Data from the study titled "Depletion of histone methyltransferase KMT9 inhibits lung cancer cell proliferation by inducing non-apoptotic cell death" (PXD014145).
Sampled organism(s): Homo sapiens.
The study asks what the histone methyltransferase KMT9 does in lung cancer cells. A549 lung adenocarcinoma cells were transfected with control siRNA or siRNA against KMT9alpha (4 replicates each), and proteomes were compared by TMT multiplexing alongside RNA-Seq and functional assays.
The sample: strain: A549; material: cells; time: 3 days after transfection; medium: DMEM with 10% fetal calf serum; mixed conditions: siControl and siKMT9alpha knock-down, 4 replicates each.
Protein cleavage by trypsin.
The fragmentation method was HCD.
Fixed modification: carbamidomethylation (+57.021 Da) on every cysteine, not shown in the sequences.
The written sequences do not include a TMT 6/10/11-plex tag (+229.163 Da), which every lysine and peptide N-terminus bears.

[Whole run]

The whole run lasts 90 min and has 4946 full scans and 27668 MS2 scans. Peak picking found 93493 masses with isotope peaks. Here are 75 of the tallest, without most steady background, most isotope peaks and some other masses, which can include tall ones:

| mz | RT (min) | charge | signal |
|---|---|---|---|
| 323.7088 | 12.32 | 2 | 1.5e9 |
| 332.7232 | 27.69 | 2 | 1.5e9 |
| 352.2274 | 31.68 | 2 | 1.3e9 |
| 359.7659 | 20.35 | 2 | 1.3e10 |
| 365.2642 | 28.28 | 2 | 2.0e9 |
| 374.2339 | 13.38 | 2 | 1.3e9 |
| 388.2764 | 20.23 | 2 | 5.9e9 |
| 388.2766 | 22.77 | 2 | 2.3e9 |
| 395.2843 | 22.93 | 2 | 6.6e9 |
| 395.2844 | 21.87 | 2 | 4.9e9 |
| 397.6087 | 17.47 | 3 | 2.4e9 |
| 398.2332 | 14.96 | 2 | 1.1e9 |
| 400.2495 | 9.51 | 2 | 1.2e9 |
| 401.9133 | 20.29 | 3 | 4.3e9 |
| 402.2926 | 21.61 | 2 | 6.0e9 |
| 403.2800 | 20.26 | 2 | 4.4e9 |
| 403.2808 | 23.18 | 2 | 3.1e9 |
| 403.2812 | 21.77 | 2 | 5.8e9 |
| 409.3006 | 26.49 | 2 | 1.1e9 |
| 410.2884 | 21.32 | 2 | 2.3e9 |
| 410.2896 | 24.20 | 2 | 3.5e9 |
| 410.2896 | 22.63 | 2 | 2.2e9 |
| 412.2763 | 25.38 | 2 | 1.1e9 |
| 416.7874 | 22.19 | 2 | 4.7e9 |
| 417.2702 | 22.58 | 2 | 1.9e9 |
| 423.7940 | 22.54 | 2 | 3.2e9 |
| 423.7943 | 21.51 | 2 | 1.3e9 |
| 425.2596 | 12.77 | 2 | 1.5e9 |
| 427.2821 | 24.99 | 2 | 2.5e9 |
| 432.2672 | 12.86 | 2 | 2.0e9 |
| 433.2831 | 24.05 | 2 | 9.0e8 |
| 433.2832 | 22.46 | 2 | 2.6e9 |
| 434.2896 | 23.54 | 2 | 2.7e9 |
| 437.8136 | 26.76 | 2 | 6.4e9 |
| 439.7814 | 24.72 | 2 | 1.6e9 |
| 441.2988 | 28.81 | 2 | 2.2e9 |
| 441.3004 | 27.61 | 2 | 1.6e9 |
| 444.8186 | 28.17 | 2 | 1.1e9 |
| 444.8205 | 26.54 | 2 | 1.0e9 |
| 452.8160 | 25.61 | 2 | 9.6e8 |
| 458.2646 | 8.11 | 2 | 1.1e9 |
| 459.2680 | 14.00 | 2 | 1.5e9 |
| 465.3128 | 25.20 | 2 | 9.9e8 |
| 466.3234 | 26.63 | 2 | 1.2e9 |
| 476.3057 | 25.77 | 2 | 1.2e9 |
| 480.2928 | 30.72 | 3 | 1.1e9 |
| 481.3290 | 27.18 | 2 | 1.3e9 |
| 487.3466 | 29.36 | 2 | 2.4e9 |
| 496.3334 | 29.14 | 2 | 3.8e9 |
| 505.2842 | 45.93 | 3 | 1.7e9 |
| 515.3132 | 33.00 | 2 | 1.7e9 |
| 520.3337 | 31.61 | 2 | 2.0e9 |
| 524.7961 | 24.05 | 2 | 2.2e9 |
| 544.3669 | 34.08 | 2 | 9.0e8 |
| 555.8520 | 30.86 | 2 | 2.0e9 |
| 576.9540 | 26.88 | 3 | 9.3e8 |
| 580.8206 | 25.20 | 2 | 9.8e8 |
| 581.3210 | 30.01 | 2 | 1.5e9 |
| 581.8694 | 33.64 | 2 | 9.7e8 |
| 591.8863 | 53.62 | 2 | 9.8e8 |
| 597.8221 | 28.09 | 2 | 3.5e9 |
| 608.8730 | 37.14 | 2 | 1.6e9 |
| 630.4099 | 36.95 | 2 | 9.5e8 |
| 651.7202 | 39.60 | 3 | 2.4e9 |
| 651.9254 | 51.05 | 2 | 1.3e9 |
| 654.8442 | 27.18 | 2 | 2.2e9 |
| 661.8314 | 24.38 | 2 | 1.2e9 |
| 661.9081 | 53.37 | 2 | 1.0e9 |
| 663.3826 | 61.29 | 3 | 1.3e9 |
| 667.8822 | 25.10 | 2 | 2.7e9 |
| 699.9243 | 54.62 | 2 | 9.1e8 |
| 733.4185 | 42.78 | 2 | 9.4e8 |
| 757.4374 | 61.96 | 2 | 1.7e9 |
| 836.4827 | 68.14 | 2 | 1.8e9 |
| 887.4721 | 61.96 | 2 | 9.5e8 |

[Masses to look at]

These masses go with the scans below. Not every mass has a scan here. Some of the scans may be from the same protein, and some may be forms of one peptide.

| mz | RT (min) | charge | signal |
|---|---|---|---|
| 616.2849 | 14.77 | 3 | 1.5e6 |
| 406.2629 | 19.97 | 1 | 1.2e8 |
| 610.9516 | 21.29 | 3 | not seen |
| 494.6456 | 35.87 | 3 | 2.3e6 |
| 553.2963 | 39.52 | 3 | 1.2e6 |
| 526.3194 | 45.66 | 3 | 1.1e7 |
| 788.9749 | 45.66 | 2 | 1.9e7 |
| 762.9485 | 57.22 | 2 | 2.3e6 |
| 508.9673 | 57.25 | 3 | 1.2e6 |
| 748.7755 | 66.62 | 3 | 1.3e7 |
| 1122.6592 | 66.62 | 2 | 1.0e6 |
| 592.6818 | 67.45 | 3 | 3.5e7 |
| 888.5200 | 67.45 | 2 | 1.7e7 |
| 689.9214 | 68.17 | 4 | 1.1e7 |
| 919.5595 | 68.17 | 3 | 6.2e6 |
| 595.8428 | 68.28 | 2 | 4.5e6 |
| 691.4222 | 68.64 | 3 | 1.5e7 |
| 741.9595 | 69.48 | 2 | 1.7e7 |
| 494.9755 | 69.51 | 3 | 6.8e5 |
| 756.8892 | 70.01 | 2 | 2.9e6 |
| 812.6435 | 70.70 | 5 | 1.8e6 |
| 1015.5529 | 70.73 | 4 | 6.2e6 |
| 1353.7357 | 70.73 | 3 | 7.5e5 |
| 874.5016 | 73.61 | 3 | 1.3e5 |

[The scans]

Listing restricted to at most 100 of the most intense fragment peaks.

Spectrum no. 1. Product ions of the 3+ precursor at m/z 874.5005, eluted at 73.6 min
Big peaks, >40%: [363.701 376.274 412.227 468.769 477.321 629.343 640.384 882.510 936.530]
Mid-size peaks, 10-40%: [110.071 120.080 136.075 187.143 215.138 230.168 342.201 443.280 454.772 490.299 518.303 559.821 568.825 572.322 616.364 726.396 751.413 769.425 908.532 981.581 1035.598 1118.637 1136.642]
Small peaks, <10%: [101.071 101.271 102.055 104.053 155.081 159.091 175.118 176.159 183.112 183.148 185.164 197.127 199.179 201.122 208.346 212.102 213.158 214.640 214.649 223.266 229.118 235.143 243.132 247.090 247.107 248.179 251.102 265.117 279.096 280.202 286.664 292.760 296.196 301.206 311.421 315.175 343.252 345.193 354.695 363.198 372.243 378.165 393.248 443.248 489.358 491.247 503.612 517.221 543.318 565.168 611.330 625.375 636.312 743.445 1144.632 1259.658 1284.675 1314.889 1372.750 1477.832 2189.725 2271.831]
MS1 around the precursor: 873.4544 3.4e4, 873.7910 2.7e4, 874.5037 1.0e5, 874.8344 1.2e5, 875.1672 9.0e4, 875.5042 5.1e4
Putative IDs: {"AAAEGPPIVTLLDYVIEYTK": "near certain, 99%"}
From: Carnitine O-acetyltransferase (CRAT, P43155)
What each peak is: 102.055 is immonium E; 136.075 is immonium Y; 155.081 is int(GP); 183.112 is int(VT-18); 185.164 is int(IV-28); 187.143 is int(TL-28); 197.127 is int(TL-18); 201.122 is int(VT); 213.158 is int(IV); 215.138 is int(TL); 229.118 is int(LD); 230.168 is whole tag; 243.132 is int(IE); 247.107 is int(YT-18); 251.102 is int(DY-28); 265.117 is int(YT); 279.096 is int(DY); 301.206 is b1; 342.201 is int(LLD); 372.243 is b2; 376.274 is y1; 378.165 is int(DYV); 443.248 is int(TLLD); 443.280 is b3; 477.321 is y2; 491.247 is int(LDYV); 572.322 is b4; 611.330 is b5-18; 629.343 is b5; 640.384 is y3; 726.396 is b6; 751.413 is y4-18; 769.425 is y4; 882.510 is y5; 908.532 is a8; 936.530 is b8; 981.581 is y6; 1035.598 is b9; 1118.637 is b10-18; 1136.642 is b10; 1144.632 is y7; 1259.658 is y8; 1372.750 is y9; 1477.832 is b13

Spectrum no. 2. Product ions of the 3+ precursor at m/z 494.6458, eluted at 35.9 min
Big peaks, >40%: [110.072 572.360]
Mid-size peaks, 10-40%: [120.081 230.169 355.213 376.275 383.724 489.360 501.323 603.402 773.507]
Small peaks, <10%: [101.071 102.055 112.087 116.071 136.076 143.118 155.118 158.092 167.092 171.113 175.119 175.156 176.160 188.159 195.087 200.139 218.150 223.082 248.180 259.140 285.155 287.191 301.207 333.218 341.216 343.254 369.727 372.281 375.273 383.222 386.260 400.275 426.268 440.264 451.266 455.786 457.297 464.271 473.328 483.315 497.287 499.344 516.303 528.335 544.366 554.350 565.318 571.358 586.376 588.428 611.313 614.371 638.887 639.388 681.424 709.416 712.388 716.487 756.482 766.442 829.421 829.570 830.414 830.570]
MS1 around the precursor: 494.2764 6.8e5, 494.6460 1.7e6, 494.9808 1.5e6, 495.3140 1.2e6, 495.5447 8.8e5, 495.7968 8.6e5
Putative IDs: {"GLTAHGINIK": "near certain, 99%"}
From: Probable cysteine--tRNA ligase, mitochondrial (CARS2, Q9HA77)
What each peak is: 110.072 is immonium H; 143.118 is int(GI-28); 167.092 is int(HG-28); 171.113 is int(GI); 195.087 is int(HG); 230.169 is whole tag; 285.155 is int(GIN); 287.191 is b1; 341.216 is int(INI); 355.213 is b5(2+); 372.281 is a2; 376.275 is y1; 383.724 is b6(2+); 400.275 is b2; 440.264 is b7(2+); 455.786 is y6(2+); 473.328 is a3; 483.315 is b3-18; 489.360 is y2; 497.287 is b8(2+); 501.323 is b3; 544.366 is a4; 554.350 is b4-18; 572.360 is b4; 586.376 is y3-17; 603.402 is y3; 681.424 is a5; 709.416 is b5; 716.487 is y4; 756.482 is y5-17; 766.442 is b6; 773.507 is y5

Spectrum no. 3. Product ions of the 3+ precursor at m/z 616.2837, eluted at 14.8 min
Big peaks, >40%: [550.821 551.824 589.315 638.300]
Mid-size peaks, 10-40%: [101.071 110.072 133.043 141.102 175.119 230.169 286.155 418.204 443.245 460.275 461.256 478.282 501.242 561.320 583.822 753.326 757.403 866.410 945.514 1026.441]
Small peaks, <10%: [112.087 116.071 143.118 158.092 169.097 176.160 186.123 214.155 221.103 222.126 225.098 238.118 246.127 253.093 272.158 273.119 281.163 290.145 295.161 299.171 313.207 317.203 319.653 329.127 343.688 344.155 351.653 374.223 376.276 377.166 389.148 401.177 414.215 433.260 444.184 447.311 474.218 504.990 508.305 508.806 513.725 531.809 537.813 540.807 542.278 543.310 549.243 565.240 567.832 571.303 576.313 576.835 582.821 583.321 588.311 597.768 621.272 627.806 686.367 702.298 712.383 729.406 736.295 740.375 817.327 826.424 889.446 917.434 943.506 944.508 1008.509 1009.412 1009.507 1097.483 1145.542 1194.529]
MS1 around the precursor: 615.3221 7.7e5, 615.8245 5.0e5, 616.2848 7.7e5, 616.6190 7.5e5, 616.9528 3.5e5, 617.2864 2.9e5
Putative IDs: {"SGSQPACLDHM[Oxidation]QDR": "near certain, 99%"}
From: Breast cancer anti-estrogen resistance protein 3 (BCAR3, O75815)
What each peak is: 101.071 is immonium Q; 110.072 is immonium H; 112.087 is immonium R-17; 133.043 is immonium C(cam); 158.092 is y1-17; 175.119 is y1; 230.169 is whole tag; 273.119 is y2-17; 290.145 is y2; 317.203 is b1; 319.653 is y5-64(2+); 329.127 is int(PAC); 351.653 is y5(2+); 374.223 is b2; 389.148 is int(CLD); 401.177 is y3-17; 418.204 is y3; 433.260 is a3; 443.245 is b3-18; 461.256 is b3; 501.242 is y4-64; 561.320 is a4; 565.240 is y4; 571.303 is b4-18; 589.315 is b4; 638.300 is y5-64; 686.367 is b5; 702.298 is y5; 729.406 is a6; 740.375 is b6-17; 753.326 is y6-64; 757.403 is b6; 817.327 is y6; 866.410 is y7-64; 917.434 is b7; 1026.441 is y8-64; 1097.483 is y9-64; 1145.542 is b9; 1194.529 is y10-64

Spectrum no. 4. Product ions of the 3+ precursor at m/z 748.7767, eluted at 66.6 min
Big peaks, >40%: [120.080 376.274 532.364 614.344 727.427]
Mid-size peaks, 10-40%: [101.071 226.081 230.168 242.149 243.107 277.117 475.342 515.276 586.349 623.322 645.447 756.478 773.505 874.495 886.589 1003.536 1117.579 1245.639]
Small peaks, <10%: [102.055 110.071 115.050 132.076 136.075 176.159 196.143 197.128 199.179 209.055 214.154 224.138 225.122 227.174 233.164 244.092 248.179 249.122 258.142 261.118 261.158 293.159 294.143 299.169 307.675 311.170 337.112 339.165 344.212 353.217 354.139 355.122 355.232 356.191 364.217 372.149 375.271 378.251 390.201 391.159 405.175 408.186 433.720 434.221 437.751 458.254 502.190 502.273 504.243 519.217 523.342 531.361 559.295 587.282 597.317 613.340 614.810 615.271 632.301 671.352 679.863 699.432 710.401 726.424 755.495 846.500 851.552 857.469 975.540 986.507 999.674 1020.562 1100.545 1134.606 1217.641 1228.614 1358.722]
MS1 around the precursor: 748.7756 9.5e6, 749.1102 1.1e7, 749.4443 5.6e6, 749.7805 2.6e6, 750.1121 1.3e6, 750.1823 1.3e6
Putative IDs: {"NNGVLFENQLLQIGVK": "near certain, 99%"}
From: AP-2 complex subunit alpha-1 (AP2A1, O95782)
What each peak is: 101.071 is immonium Q; 102.055 is immonium E; 120.080 is immonium F; 199.179 is int(LL-28); 214.154 is int(QL-28); 226.081 is int(EN-18); 227.174 is int(LL); 230.168 is whole tag; 233.164 is int(LF-28); 242.149 is int(QL); 243.107 is int(NQ); 244.092 is int(EN); 249.122 is int(FE-28); 261.158 is int(LF); 277.117 is int(FE); 299.169 is int(QIG); 344.212 is b1; 354.139 is int(ENQ-18); 355.232 is int(QLL); 356.191 is int(NQL); 372.149 is int(ENQ); 376.274 is y1; 390.201 is int(LFE); 391.159 is int(FEN); 458.254 is b2; 475.342 is y2; 504.243 is int(LFEN); 515.276 is b3; 519.217 is int(FENQ); 532.364 is y3; 586.349 is a4; 597.317 is b4-17; 614.344 is b4; 645.447 is y4; 699.432 is a5; 710.401 is b5-17; 727.427 is b5; 756.478 is y5-17; 773.505 is y5; 846.500 is a6; 857.469 is b6-17; 874.495 is b6; 886.589 is y6; 975.540 is a7; 986.507 is b7-17; 999.674 is y7; 1003.536 is b7; 1100.545 is b8-17; 1117.579 is b8; 1217.641 is a9; 1228.614 is b9-17; 1245.639 is b9; 1358.722 is b10

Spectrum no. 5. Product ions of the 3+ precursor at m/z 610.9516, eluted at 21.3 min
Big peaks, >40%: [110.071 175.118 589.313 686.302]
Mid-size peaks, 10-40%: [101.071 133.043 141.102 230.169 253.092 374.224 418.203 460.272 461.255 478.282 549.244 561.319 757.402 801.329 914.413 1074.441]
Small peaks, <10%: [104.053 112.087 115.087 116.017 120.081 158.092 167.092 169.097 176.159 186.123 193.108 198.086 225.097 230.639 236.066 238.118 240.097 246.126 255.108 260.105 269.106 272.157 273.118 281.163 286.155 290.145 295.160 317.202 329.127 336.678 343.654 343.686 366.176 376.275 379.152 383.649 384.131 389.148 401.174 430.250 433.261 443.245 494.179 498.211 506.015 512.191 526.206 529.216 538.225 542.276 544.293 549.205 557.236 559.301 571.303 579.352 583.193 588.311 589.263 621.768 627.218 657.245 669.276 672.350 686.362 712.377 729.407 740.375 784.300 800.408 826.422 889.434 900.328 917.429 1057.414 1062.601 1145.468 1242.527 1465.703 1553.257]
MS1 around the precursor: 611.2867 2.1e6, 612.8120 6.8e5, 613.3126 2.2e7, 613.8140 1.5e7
Relative to scan 3, this peptide measures about 16.00 Da lighter. Shared peaks include scan 3's b3, b4, b5, b6, b7, y1, y2 and y3. Moved by the same mass, divided by the ion's charge: scan 3's y4 to 549.244, y5 to 686.302, y5(2+) to 343.654, y6 to 801.329.
Putative IDs: {"SGSQPACLDHMQDR": "near certain, 99%"}
From: Breast cancer anti-estrogen resistance protein 3 (BCAR3, O75815)
What each peak is: 101.071 is immonium Q; 104.053 is immonium M; 110.071 is immonium H; 112.087 is immonium R-17; 133.043 is immonium C(cam); 141.102 is int(PA-28); 158.092 is y1-17; 169.097 is int(PA); 175.118 is y1; 225.097 is int(DH-28); 230.169 is whole tag; 253.092 is int(DH); 260.105 is int(MQ); 269.106 is int(HM); 273.118 is y2-17; 290.145 is y2; 317.202 is b1; 329.127 is int(PAC); 343.654 is y5(2+); 366.176 is int(LDH); 374.224 is b2; 384.131 is int(DHM); 389.148 is int(CLD); 418.203 is y3; 433.261 is a3; 443.245 is b3-18; 461.255 is b3; 512.191 is int(DHMQ); 526.206 is int(CLDH); 529.216 is y8-17(2+); 549.244 is y4; 557.236 is int(PACLD); 561.319 is a4; 571.303 is b4-18; 589.313 is b4; 621.768 is y10(2+); 669.276 is y5-17; 686.302 is y5; 686.362 is b5; 729.407 is a6; 740.375 is b6-17; 757.402 is b6; 784.300 is y6-17; 801.329 is y6; 889.434 is a7; 914.413 is y7; 917.429 is b7; 1057.414 is y8-17; 1074.441 is y8; 1242.527 is y10

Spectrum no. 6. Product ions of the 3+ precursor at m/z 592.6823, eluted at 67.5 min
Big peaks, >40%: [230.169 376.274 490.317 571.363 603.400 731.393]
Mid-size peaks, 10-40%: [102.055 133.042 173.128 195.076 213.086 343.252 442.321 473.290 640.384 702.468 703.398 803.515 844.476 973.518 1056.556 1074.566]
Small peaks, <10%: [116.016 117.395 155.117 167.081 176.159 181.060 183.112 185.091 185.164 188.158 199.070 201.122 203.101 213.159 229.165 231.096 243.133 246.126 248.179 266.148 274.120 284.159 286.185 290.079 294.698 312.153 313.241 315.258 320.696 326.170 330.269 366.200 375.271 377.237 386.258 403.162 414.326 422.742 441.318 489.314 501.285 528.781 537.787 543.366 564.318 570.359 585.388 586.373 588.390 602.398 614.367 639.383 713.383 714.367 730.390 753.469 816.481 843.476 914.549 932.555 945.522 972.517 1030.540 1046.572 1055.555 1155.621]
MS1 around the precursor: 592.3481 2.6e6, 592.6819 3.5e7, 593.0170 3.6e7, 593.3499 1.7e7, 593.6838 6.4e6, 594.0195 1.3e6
Putative IDs: {"LVECLETVLNK": "near certain, 99%"}
From: AP-2 complex subunit alpha-1 (AP2A1, O95782)
What each peak is: 102.055 is immonium E; 133.042 is immonium C(cam); 173.128 is int(TV-28); 183.112 is int(TV-18); 185.164 is int(VL-28); 201.122 is int(TV); 203.101 is int(ET-28); 213.086 is int(ET-18); 213.159 is int(VL); 230.169 is whole tag; 231.096 is int(ET); 243.133 is int(LE); 246.126 is int(CL-28); 274.120 is int(CL); 290.079 is int(EC); 315.258 is a1; 343.252 is b1; 376.274 is y1; 403.162 is int(ECL); 414.326 is a2; 442.321 is b2; 473.290 is y2-17; 490.317 is y2; 543.366 is a3; 571.363 is b3; 585.388 is y3-18; 586.373 is y3-17; 603.400 is y3; 702.468 is y4; 703.398 is a4; 713.383 is b4-18; 731.393 is b4; 803.515 is y5; 816.481 is a5; 844.476 is b5; 914.549 is y6-18; 932.555 is y6; 945.522 is a6; 973.518 is b6; 1046.572 is a7; 1056.556 is b7-18; 1074.566 is b7; 1155.621 is b8-18

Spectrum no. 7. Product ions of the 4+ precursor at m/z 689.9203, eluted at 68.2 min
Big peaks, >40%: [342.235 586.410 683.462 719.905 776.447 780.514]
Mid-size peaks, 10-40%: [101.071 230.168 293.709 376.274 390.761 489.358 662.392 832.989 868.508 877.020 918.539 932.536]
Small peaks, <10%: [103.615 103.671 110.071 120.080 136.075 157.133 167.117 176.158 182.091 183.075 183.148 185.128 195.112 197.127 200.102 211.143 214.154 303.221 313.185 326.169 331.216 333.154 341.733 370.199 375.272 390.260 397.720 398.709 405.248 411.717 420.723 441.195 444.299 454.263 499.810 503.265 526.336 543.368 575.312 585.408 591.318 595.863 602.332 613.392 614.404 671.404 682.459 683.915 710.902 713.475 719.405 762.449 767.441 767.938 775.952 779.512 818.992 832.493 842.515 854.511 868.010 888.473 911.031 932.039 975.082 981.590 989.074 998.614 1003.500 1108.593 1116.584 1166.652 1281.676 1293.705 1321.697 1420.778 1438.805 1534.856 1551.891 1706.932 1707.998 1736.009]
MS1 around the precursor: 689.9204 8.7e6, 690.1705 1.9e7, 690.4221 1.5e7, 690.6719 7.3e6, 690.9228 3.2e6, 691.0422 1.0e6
Putative IDs: {"TLVAVERPLDDIIAQLPPPIK": "near certain, 99%"}
From: U3 small nucleolar RNA-associated protein 4 homolog (UTP4, Q969X6)
What each peak is: 101.071 is immonium Q; 157.133 is int(IA-28); 167.117 is int(PP-28); 183.148 is int(PL-28); 185.128 is int(IA); 195.112 is int(PP); 200.102 is int(AQ); 211.143 is int(PL); 230.168 is whole tag; 293.709 is y3(2+); 303.221 is a1; 313.185 is int(IAQ); 326.169 is int(PLD); 331.216 is b1; 342.235 is y4(2+); 376.274 is y1; 390.761 is y5(2+); 405.248 is int(LPPP); 441.195 is int(PLDD); 444.299 is b2; 489.358 is y2; 499.810 is b7(2+); 543.368 is b3; 586.410 is y3; 614.404 is b4; 662.392 is b10(2+); 683.462 is y4; 710.902 is b11-18(2+); 713.475 is b5; 719.905 is b11(2+); 767.441 is b12-18(2+); 767.938 is b12-17(2+); 776.447 is b12(2+); 780.514 is y5; 832.989 is b13(2+); 842.515 is b6; 868.508 is b14(2+); 932.536 is b15(2+); 981.590 is b7-17; 989.074 is b16(2+); 998.614 is b7; 1438.805 is b11; 1534.856 is b12-17; 1551.891 is b12; 1736.009 is b14

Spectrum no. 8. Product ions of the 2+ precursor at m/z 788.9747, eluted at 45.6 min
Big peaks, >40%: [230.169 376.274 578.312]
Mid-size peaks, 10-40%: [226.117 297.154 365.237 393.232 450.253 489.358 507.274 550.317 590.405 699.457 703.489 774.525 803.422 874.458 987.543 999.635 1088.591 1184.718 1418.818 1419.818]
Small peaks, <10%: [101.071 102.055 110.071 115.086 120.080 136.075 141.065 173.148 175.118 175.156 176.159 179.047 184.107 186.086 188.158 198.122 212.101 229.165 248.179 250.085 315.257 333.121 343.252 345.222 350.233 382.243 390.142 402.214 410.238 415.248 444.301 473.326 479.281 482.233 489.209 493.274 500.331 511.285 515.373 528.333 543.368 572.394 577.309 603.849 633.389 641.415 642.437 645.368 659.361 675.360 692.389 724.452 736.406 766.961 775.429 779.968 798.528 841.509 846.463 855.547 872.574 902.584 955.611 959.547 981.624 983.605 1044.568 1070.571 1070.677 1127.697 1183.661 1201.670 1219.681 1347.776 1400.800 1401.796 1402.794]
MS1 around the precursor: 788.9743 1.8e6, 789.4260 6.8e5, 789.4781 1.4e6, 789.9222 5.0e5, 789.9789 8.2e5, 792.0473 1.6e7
Putative IDs: {"YGGAPQALTLK": "near certain, 99%"}
From: AP-2 complex subunit alpha-1 (AP2A1, O95782)
What each peak is: 101.071 is immonium Q; 136.075 is immonium Y; 186.086 is int(GGA); 198.122 is int(PQ-28); 226.117 is int(PQ); 230.169 is whole tag; 297.154 is int(APQ); 365.237 is a1; 376.274 is y1; 393.232 is b1; 410.238 is int(PQAL); 450.253 is b2; 479.281 is a3; 489.358 is y2; 507.274 is b3; 511.285 is int(PQALT); 550.317 is a4; 572.394 is y3-18; 578.312 is b4; 590.405 is y3; 675.360 is b5; 703.489 is y4; 774.525 is y5; 775.429 is a6; 779.968 is p-18(2+); 803.422 is b6; 846.463 is a7; 874.458 is b7; 902.584 is y6; 959.547 is a8; 981.624 is y7-18; 987.543 is b8; 999.635 is y7; 1070.571 is b9-18; 1070.677 is y8; 1088.591 is b9; 1127.697 is y9; 1183.661 is b10-18; 1184.718 is y10; 1201.670 is b10

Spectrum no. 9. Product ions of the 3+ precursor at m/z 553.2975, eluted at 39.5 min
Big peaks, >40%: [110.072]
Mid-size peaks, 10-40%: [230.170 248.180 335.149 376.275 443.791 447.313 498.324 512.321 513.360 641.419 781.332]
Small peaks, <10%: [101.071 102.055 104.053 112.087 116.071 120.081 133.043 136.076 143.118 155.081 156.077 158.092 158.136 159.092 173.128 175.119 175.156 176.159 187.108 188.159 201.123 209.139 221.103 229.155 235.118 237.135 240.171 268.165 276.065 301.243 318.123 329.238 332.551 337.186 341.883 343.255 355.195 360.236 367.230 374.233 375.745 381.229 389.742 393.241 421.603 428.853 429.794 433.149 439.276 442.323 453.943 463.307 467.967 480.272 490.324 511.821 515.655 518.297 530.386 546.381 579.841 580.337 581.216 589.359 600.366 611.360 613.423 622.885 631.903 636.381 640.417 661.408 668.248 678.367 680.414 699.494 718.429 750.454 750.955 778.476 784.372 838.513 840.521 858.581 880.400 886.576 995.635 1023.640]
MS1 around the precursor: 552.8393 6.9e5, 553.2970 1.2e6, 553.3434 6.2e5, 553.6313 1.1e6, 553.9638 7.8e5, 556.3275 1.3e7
Putative IDs: {"VIAQHVLSMDCR": "near certain, 99%"}
From: Breast cancer anti-estrogen resistance protein 3 (BCAR3, O75815)
What each peak is: 101.071 is immonium Q; 104.053 is immonium M; 110.072 is immonium H; 112.087 is immonium R-17; 133.043 is immonium C(cam); 158.092 is y1-17; 173.128 is int(LS-28); 175.119 is y1; 201.123 is int(LS); 209.139 is int(HV-28); 230.170 is whole tag; 237.135 is int(HV); 276.065 is int(DC); 301.243 is a1; 318.123 is y2-17; 329.238 is b1; 335.149 is y2; 381.229 is b5-17(2+); 389.742 is b5(2+); 433.149 is y3-17; 439.276 is b6(2+); 442.323 is b2; 513.360 is b3; 581.216 is y4; 613.423 is a4; 641.419 is b4; 668.248 is y5; 778.476 is b5; 781.332 is y6; 880.400 is y7

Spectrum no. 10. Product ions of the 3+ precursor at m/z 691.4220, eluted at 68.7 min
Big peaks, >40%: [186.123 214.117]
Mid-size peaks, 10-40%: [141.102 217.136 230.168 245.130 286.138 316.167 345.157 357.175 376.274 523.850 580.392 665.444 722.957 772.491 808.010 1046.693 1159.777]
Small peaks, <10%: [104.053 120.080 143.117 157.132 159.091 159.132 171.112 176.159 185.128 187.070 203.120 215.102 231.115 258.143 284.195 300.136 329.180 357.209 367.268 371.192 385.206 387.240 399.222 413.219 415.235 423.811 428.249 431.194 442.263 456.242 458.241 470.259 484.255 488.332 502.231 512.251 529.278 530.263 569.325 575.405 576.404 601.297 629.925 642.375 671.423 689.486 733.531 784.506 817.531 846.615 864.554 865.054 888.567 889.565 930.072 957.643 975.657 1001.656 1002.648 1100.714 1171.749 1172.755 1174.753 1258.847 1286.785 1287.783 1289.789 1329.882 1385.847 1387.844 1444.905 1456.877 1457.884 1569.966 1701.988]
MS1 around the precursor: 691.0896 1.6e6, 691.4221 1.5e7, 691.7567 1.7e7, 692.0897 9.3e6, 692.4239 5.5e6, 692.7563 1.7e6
Putative IDs: {"HIM[Oxidation]DRTPEKLK with an M+1 precursor": "long shot, 30%"}
From: Breast cancer anti-estrogen resistance protein 3 (BCAR3, O75815), if the peptide is right
What each peak is: 104.053 is immonium M; 230.168 is whole tag; 376.274 is y1; 423.811 is y3(2+); 488.332 is y4(2+); 846.615 is y3; 957.643 is y4-18; 975.657 is y4

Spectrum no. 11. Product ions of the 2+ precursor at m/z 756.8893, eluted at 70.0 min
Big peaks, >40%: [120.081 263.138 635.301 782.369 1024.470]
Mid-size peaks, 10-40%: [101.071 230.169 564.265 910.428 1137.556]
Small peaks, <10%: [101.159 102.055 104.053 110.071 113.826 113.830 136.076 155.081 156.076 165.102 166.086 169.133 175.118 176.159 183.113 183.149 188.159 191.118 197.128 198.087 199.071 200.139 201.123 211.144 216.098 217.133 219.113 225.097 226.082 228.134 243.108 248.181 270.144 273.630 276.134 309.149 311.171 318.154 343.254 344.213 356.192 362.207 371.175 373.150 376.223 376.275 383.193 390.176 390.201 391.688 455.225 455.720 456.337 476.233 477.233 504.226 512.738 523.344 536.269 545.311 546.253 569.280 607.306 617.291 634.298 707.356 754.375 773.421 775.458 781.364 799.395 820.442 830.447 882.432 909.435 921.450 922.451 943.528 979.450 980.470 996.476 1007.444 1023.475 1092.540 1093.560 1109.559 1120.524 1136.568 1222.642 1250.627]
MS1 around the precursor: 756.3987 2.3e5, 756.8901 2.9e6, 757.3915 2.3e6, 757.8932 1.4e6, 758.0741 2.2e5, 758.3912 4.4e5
Putative IDs: {"CSSAFQNLLPF": "near certain, 99%"}
From: Protein SAAL1 (SAAL1, Q96ER3)
What each peak is: 101.071 is immonium Q; 120.081 is immonium F; 166.086 is y1; 183.149 is int(LP-28); 191.118 is int(AF-28); 200.139 is int(NL-28); 211.144 is int(LP); 219.113 is int(AF); 228.134 is int(NL); 230.169 is whole tag; 243.108 is int(QN); 263.138 is y2; 276.134 is int(FQ); 356.192 is int(QNL); 362.207 is a1; 376.223 is y3; 390.176 is int(FQN); 390.201 is b1; 477.233 is b2; 536.269 is a3; 546.253 is b3-18; 564.265 is b3; 607.306 is a4; 617.291 is b4-18; 635.301 is b4; 754.375 is a5; 782.369 is b5; 882.432 is a6; 910.428 is b6; 996.476 is a7; 1007.444 is b7-17; 1024.470 is b7; 1109.559 is a8; 1120.524 is b8-17; 1137.556 is b8; 1222.642 is a9; 1250.627 is b9

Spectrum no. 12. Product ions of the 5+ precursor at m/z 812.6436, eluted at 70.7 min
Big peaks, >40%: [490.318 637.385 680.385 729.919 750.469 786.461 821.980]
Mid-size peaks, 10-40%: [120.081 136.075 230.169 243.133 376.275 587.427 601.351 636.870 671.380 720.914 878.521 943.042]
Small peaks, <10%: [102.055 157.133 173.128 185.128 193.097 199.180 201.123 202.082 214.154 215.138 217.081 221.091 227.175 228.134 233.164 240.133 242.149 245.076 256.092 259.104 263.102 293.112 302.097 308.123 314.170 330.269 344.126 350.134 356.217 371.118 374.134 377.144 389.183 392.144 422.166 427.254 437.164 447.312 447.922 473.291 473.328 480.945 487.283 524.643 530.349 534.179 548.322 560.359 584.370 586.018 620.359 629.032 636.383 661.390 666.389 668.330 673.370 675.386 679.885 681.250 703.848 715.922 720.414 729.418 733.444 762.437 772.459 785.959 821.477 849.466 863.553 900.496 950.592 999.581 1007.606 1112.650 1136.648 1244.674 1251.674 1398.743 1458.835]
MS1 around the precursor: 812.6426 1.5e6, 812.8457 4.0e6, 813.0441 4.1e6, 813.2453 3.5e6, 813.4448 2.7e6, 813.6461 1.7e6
Putative IDs: {"KPPTFGDASVIALELLNSGYEFDEGSIIFNK": "near certain, 99%"}
From: ATP synthase F(1) complex subunit gamma, mitochondrial (ATP5F1C, P36542)
What each peak is: 102.055 is immonium E; 120.081 is immonium F; 136.075 is immonium Y; 157.133 is int(IA-28); 173.128 is int(SI-28); 185.128 is int(IA); 193.097 is int(GY-28); 199.180 is int(LL-28); 201.123 is int(SI); 202.082 is int(NS); 215.138 is int(LE-28); 217.081 is int(DE-28); 221.091 is int(GY); 227.175 is int(LL); 228.134 is int(LN); 230.169 is whole tag; 243.133 is int(LE); 245.076 is int(DE); 259.104 is int(NSG); 263.102 is int(FD); 293.112 is int(YE); 302.097 is int(DEG); 308.123 is int(SGY); 314.170 is int(ALE); 350.134 is int(GYE); 356.217 is int(LEL); 374.134 is int(EFD-18); 376.275 is y1; 392.144 is int(EFD); 422.166 is int(NSGY); 427.254 is int(IALE); 437.164 is int(SGYE); 473.291 is y2-17; 490.318 is y2; 587.427 is b1; 601.351 is b7(2+); 620.359 is y3-17; 636.870 is b8(2+); 637.385 is y3; 671.380 is b9-18(2+); 680.385 is b9(2+); 720.914 is b10-18(2+); 729.919 is b10(2+); 733.444 is y4-17; 750.469 is y4; 786.461 is b11(2+); 821.980 is b12(2+); 863.553 is y5; 878.521 is b13(2+); 943.042 is b14(2+); 950.592 is y6; 999.581 is b15(2+); 1007.606 is y7; 1136.648 is y8; 1251.674 is y9; 1398.743 is y10; 1458.835 is b10

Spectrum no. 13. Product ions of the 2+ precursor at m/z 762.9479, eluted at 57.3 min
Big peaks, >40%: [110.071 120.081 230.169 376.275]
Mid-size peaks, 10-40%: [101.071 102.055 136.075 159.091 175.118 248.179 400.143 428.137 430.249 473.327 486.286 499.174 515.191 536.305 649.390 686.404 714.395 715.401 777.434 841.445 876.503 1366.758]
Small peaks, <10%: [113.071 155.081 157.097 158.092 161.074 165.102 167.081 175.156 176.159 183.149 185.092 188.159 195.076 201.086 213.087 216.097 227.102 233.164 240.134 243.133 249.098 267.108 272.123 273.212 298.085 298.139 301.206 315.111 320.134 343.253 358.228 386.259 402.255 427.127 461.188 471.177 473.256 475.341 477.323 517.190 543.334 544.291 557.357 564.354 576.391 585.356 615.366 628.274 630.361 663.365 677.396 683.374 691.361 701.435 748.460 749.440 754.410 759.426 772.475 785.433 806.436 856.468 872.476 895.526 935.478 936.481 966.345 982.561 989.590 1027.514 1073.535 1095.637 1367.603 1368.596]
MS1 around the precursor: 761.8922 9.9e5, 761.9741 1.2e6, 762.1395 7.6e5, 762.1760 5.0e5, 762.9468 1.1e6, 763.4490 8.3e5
Putative IDs: {"AEISFVLCK": "near certain, 99%"}
From: Probable RNA-binding protein EIF1AD (EIF1AD, Q8N9N8)
What each peak is: 102.055 is immonium E; 120.081 is immonium F; 230.169 is whole tag; 273.212 is a1; 301.206 is b1; 376.275 is y1; 402.255 is a2; 430.249 is b2; 536.305 is y2; 543.334 is b3; 630.361 is b4; 649.390 is y3; 748.460 is y4; 749.440 is a5; 759.426 is b5-18; 777.434 is b5; 876.503 is b6; 895.526 is y5; 982.561 is y6; 989.590 is b7; 1095.637 is y7

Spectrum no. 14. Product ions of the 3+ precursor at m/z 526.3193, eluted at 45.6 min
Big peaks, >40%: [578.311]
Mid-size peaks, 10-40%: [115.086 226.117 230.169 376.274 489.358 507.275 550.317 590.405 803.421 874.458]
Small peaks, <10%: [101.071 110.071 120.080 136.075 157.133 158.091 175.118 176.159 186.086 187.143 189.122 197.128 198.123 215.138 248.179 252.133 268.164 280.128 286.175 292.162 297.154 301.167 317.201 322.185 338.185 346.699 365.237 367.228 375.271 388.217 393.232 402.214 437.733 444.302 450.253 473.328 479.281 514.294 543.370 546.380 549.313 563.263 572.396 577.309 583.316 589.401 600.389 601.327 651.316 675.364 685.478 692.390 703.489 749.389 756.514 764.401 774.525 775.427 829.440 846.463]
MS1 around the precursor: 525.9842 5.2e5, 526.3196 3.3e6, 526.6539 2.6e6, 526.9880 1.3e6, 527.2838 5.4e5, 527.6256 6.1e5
Same neutral mass as scan 8, at another charge and at about the same time. The peaks in common include that scan's b5, b6, b7, y1, y2, y3, y4 and y5.
Putative IDs: {"YGGAPQALTLK": "near certain, 99%"}
From: AP-2 complex subunit alpha-1 (AP2A1, O95782)
What each peak is: 101.071 is immonium Q; 136.075 is immonium Y; 186.086 is int(GGA); 187.143 is int(LT-28); 197.128 is int(LT-18); 198.123 is int(PQ-28); 215.138 is int(LT); 226.117 is int(PQ); 230.169 is whole tag; 268.164 is int(ALT-18); 286.175 is int(ALT); 297.154 is int(APQ); 365.237 is a1; 376.274 is y1; 393.232 is b1; 450.253 is b2; 479.281 is a3; 489.358 is y2; 507.275 is b3; 550.317 is a4; 572.396 is y3-18; 578.311 is b4; 590.405 is y3; 675.364 is b5; 685.478 is y4-18; 703.489 is y4; 756.514 is y5-18; 774.525 is y5; 775.427 is a6; 803.421 is b6; 846.463 is a7; 874.458 is b7

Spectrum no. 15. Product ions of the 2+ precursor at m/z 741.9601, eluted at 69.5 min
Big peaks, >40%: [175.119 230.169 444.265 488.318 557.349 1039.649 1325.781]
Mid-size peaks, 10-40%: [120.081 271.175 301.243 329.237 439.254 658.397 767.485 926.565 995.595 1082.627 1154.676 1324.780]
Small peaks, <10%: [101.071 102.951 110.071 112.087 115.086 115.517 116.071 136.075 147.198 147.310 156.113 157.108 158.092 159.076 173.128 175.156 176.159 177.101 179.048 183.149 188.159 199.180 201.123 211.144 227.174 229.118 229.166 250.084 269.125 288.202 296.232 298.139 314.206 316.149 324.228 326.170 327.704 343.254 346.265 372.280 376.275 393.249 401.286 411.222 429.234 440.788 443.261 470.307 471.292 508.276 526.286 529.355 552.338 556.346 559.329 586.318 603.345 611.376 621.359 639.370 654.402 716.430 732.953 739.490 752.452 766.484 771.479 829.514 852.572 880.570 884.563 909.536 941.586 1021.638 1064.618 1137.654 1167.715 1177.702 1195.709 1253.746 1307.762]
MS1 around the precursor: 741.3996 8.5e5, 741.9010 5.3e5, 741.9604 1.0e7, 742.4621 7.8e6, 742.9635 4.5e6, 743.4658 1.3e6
Putative IDs: {"VDLPLIDSLIR": "near certain, 99%"}
From: Protein SAAL1 (SAAL1, Q96ER3)
What each peak is: 112.087 is immonium R-17; 157.108 is y1-18; 158.092 is y1-17; 173.128 is int(SL-28); 175.119 is y1; 183.149 is int(LP-28); 199.180 is int(LI-28); 201.123 is int(SL); 211.144 is int(LP); 227.174 is int(LI); 229.118 is int(DL); 230.169 is whole tag; 271.175 is y2-17; 288.202 is y2; 298.139 is int(IDS-18); 301.243 is a1; 314.206 is int(SLI); 316.149 is int(IDS); 324.228 is int(LPL); 326.170 is int(DLP); 329.237 is b1; 401.286 is y3; 429.234 is int(LIDS); 439.254 is int(DLPL); 444.265 is b2; 470.307 is y4-18; 471.292 is y4-17; 488.318 is y4; 526.286 is int(PLIDS); 529.355 is a3; 557.349 is b3; 586.318 is y5-17; 603.345 is y5; 639.370 is int(PLIDSL); 654.402 is b4; 716.430 is y6; 732.953 is p-18(2+); 739.490 is a5; 767.485 is b5; 829.514 is y7; 852.572 is a6; 880.570 is b6; 909.536 is y8-17; 926.565 is y8; 995.595 is b7; 1021.638 is y9-18; 1039.649 is y9; 1064.618 is b8-18; 1082.627 is b8; 1137.654 is y10-17; 1154.676 is y10; 1167.715 is a9; 1177.702 is b9-18; 1195.709 is b9

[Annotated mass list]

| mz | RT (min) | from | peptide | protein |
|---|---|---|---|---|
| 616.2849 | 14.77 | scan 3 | SGSQPACLDHM[Oxidation]QDR | BCAR3 |
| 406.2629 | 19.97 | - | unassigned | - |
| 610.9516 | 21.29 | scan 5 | SGSQPACLDHMQDR | BCAR3 |
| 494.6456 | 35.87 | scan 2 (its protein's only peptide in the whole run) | GLTAHGINIK | CARS2 (rests on one peptide) |
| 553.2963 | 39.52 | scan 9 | VIAQHVLSMDCR | BCAR3 |
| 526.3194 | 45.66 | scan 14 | YGGAPQALTLK | AP2A1 |
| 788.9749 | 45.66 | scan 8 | YGGAPQALTLK | AP2A1 |
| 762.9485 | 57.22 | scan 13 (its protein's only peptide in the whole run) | AEISFVLCK | EIF1AD (rests on one peptide) |
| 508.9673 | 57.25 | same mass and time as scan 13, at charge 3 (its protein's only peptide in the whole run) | AEISFVLCK | EIF1AD (rests on one peptide) |
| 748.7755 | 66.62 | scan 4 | NNGVLFENQLLQIGVK | AP2A1 |
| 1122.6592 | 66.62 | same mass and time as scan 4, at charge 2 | NNGVLFENQLLQIGVK | AP2A1 |
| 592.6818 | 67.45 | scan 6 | LVECLETVLNK | AP2A1 |
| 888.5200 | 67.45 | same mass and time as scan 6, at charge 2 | LVECLETVLNK | AP2A1 |
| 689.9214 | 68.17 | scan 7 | TLVAVERPLDDIIAQLPPPIK | UTP4 |
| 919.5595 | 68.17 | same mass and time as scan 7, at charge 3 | TLVAVERPLDDIIAQLPPPIK | UTP4 |
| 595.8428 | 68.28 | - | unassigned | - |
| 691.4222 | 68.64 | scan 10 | HIM[Oxidation]DRTPEKLK with an M+1 precursor (only a guess) | BCAR3, if the peptide is right |
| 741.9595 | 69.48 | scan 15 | VDLPLIDSLIR | SAAL1 |
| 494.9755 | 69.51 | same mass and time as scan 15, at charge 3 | VDLPLIDSLIR | SAAL1 |
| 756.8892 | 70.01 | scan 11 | CSSAFQNLLPF | SAAL1 |
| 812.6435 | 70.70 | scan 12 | KPPTFGDASVIALELLNSGYEFDEGSIIFNK | ATP5F1C |
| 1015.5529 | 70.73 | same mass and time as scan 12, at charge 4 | KPPTFGDASVIALELLNSGYEFDEGSIIFNK | ATP5F1C |
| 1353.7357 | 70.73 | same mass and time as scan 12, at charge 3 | KPPTFGDASVIALELLNSGYEFDEGSIIFNK | ATP5F1C |
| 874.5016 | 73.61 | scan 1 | AAAEGPPIVTLLDYVIEYTK | CRAT |

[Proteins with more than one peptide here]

- Scans 3, 5 and 9: 2 peptides of Breast cancer anti-estrogen resistance protein 3 (BCAR3, O75815). These scans cover residues 315-328 and 551-562 of its 825 residues. Scan 10 may belong here too.
- Scans 4, 6, 8 and 14: 3 peptides of AP-2 complex subunit alpha-1 (AP2A1, O95782). These scans cover residues 280-290, 751-766 and 846-856 of its 977 residues.
- Scans 11 and 15: 2 peptides of Protein SAAL1 (SAAL1, Q96ER3). These scans cover residues 348-358 and 430-440 of its 474 residues.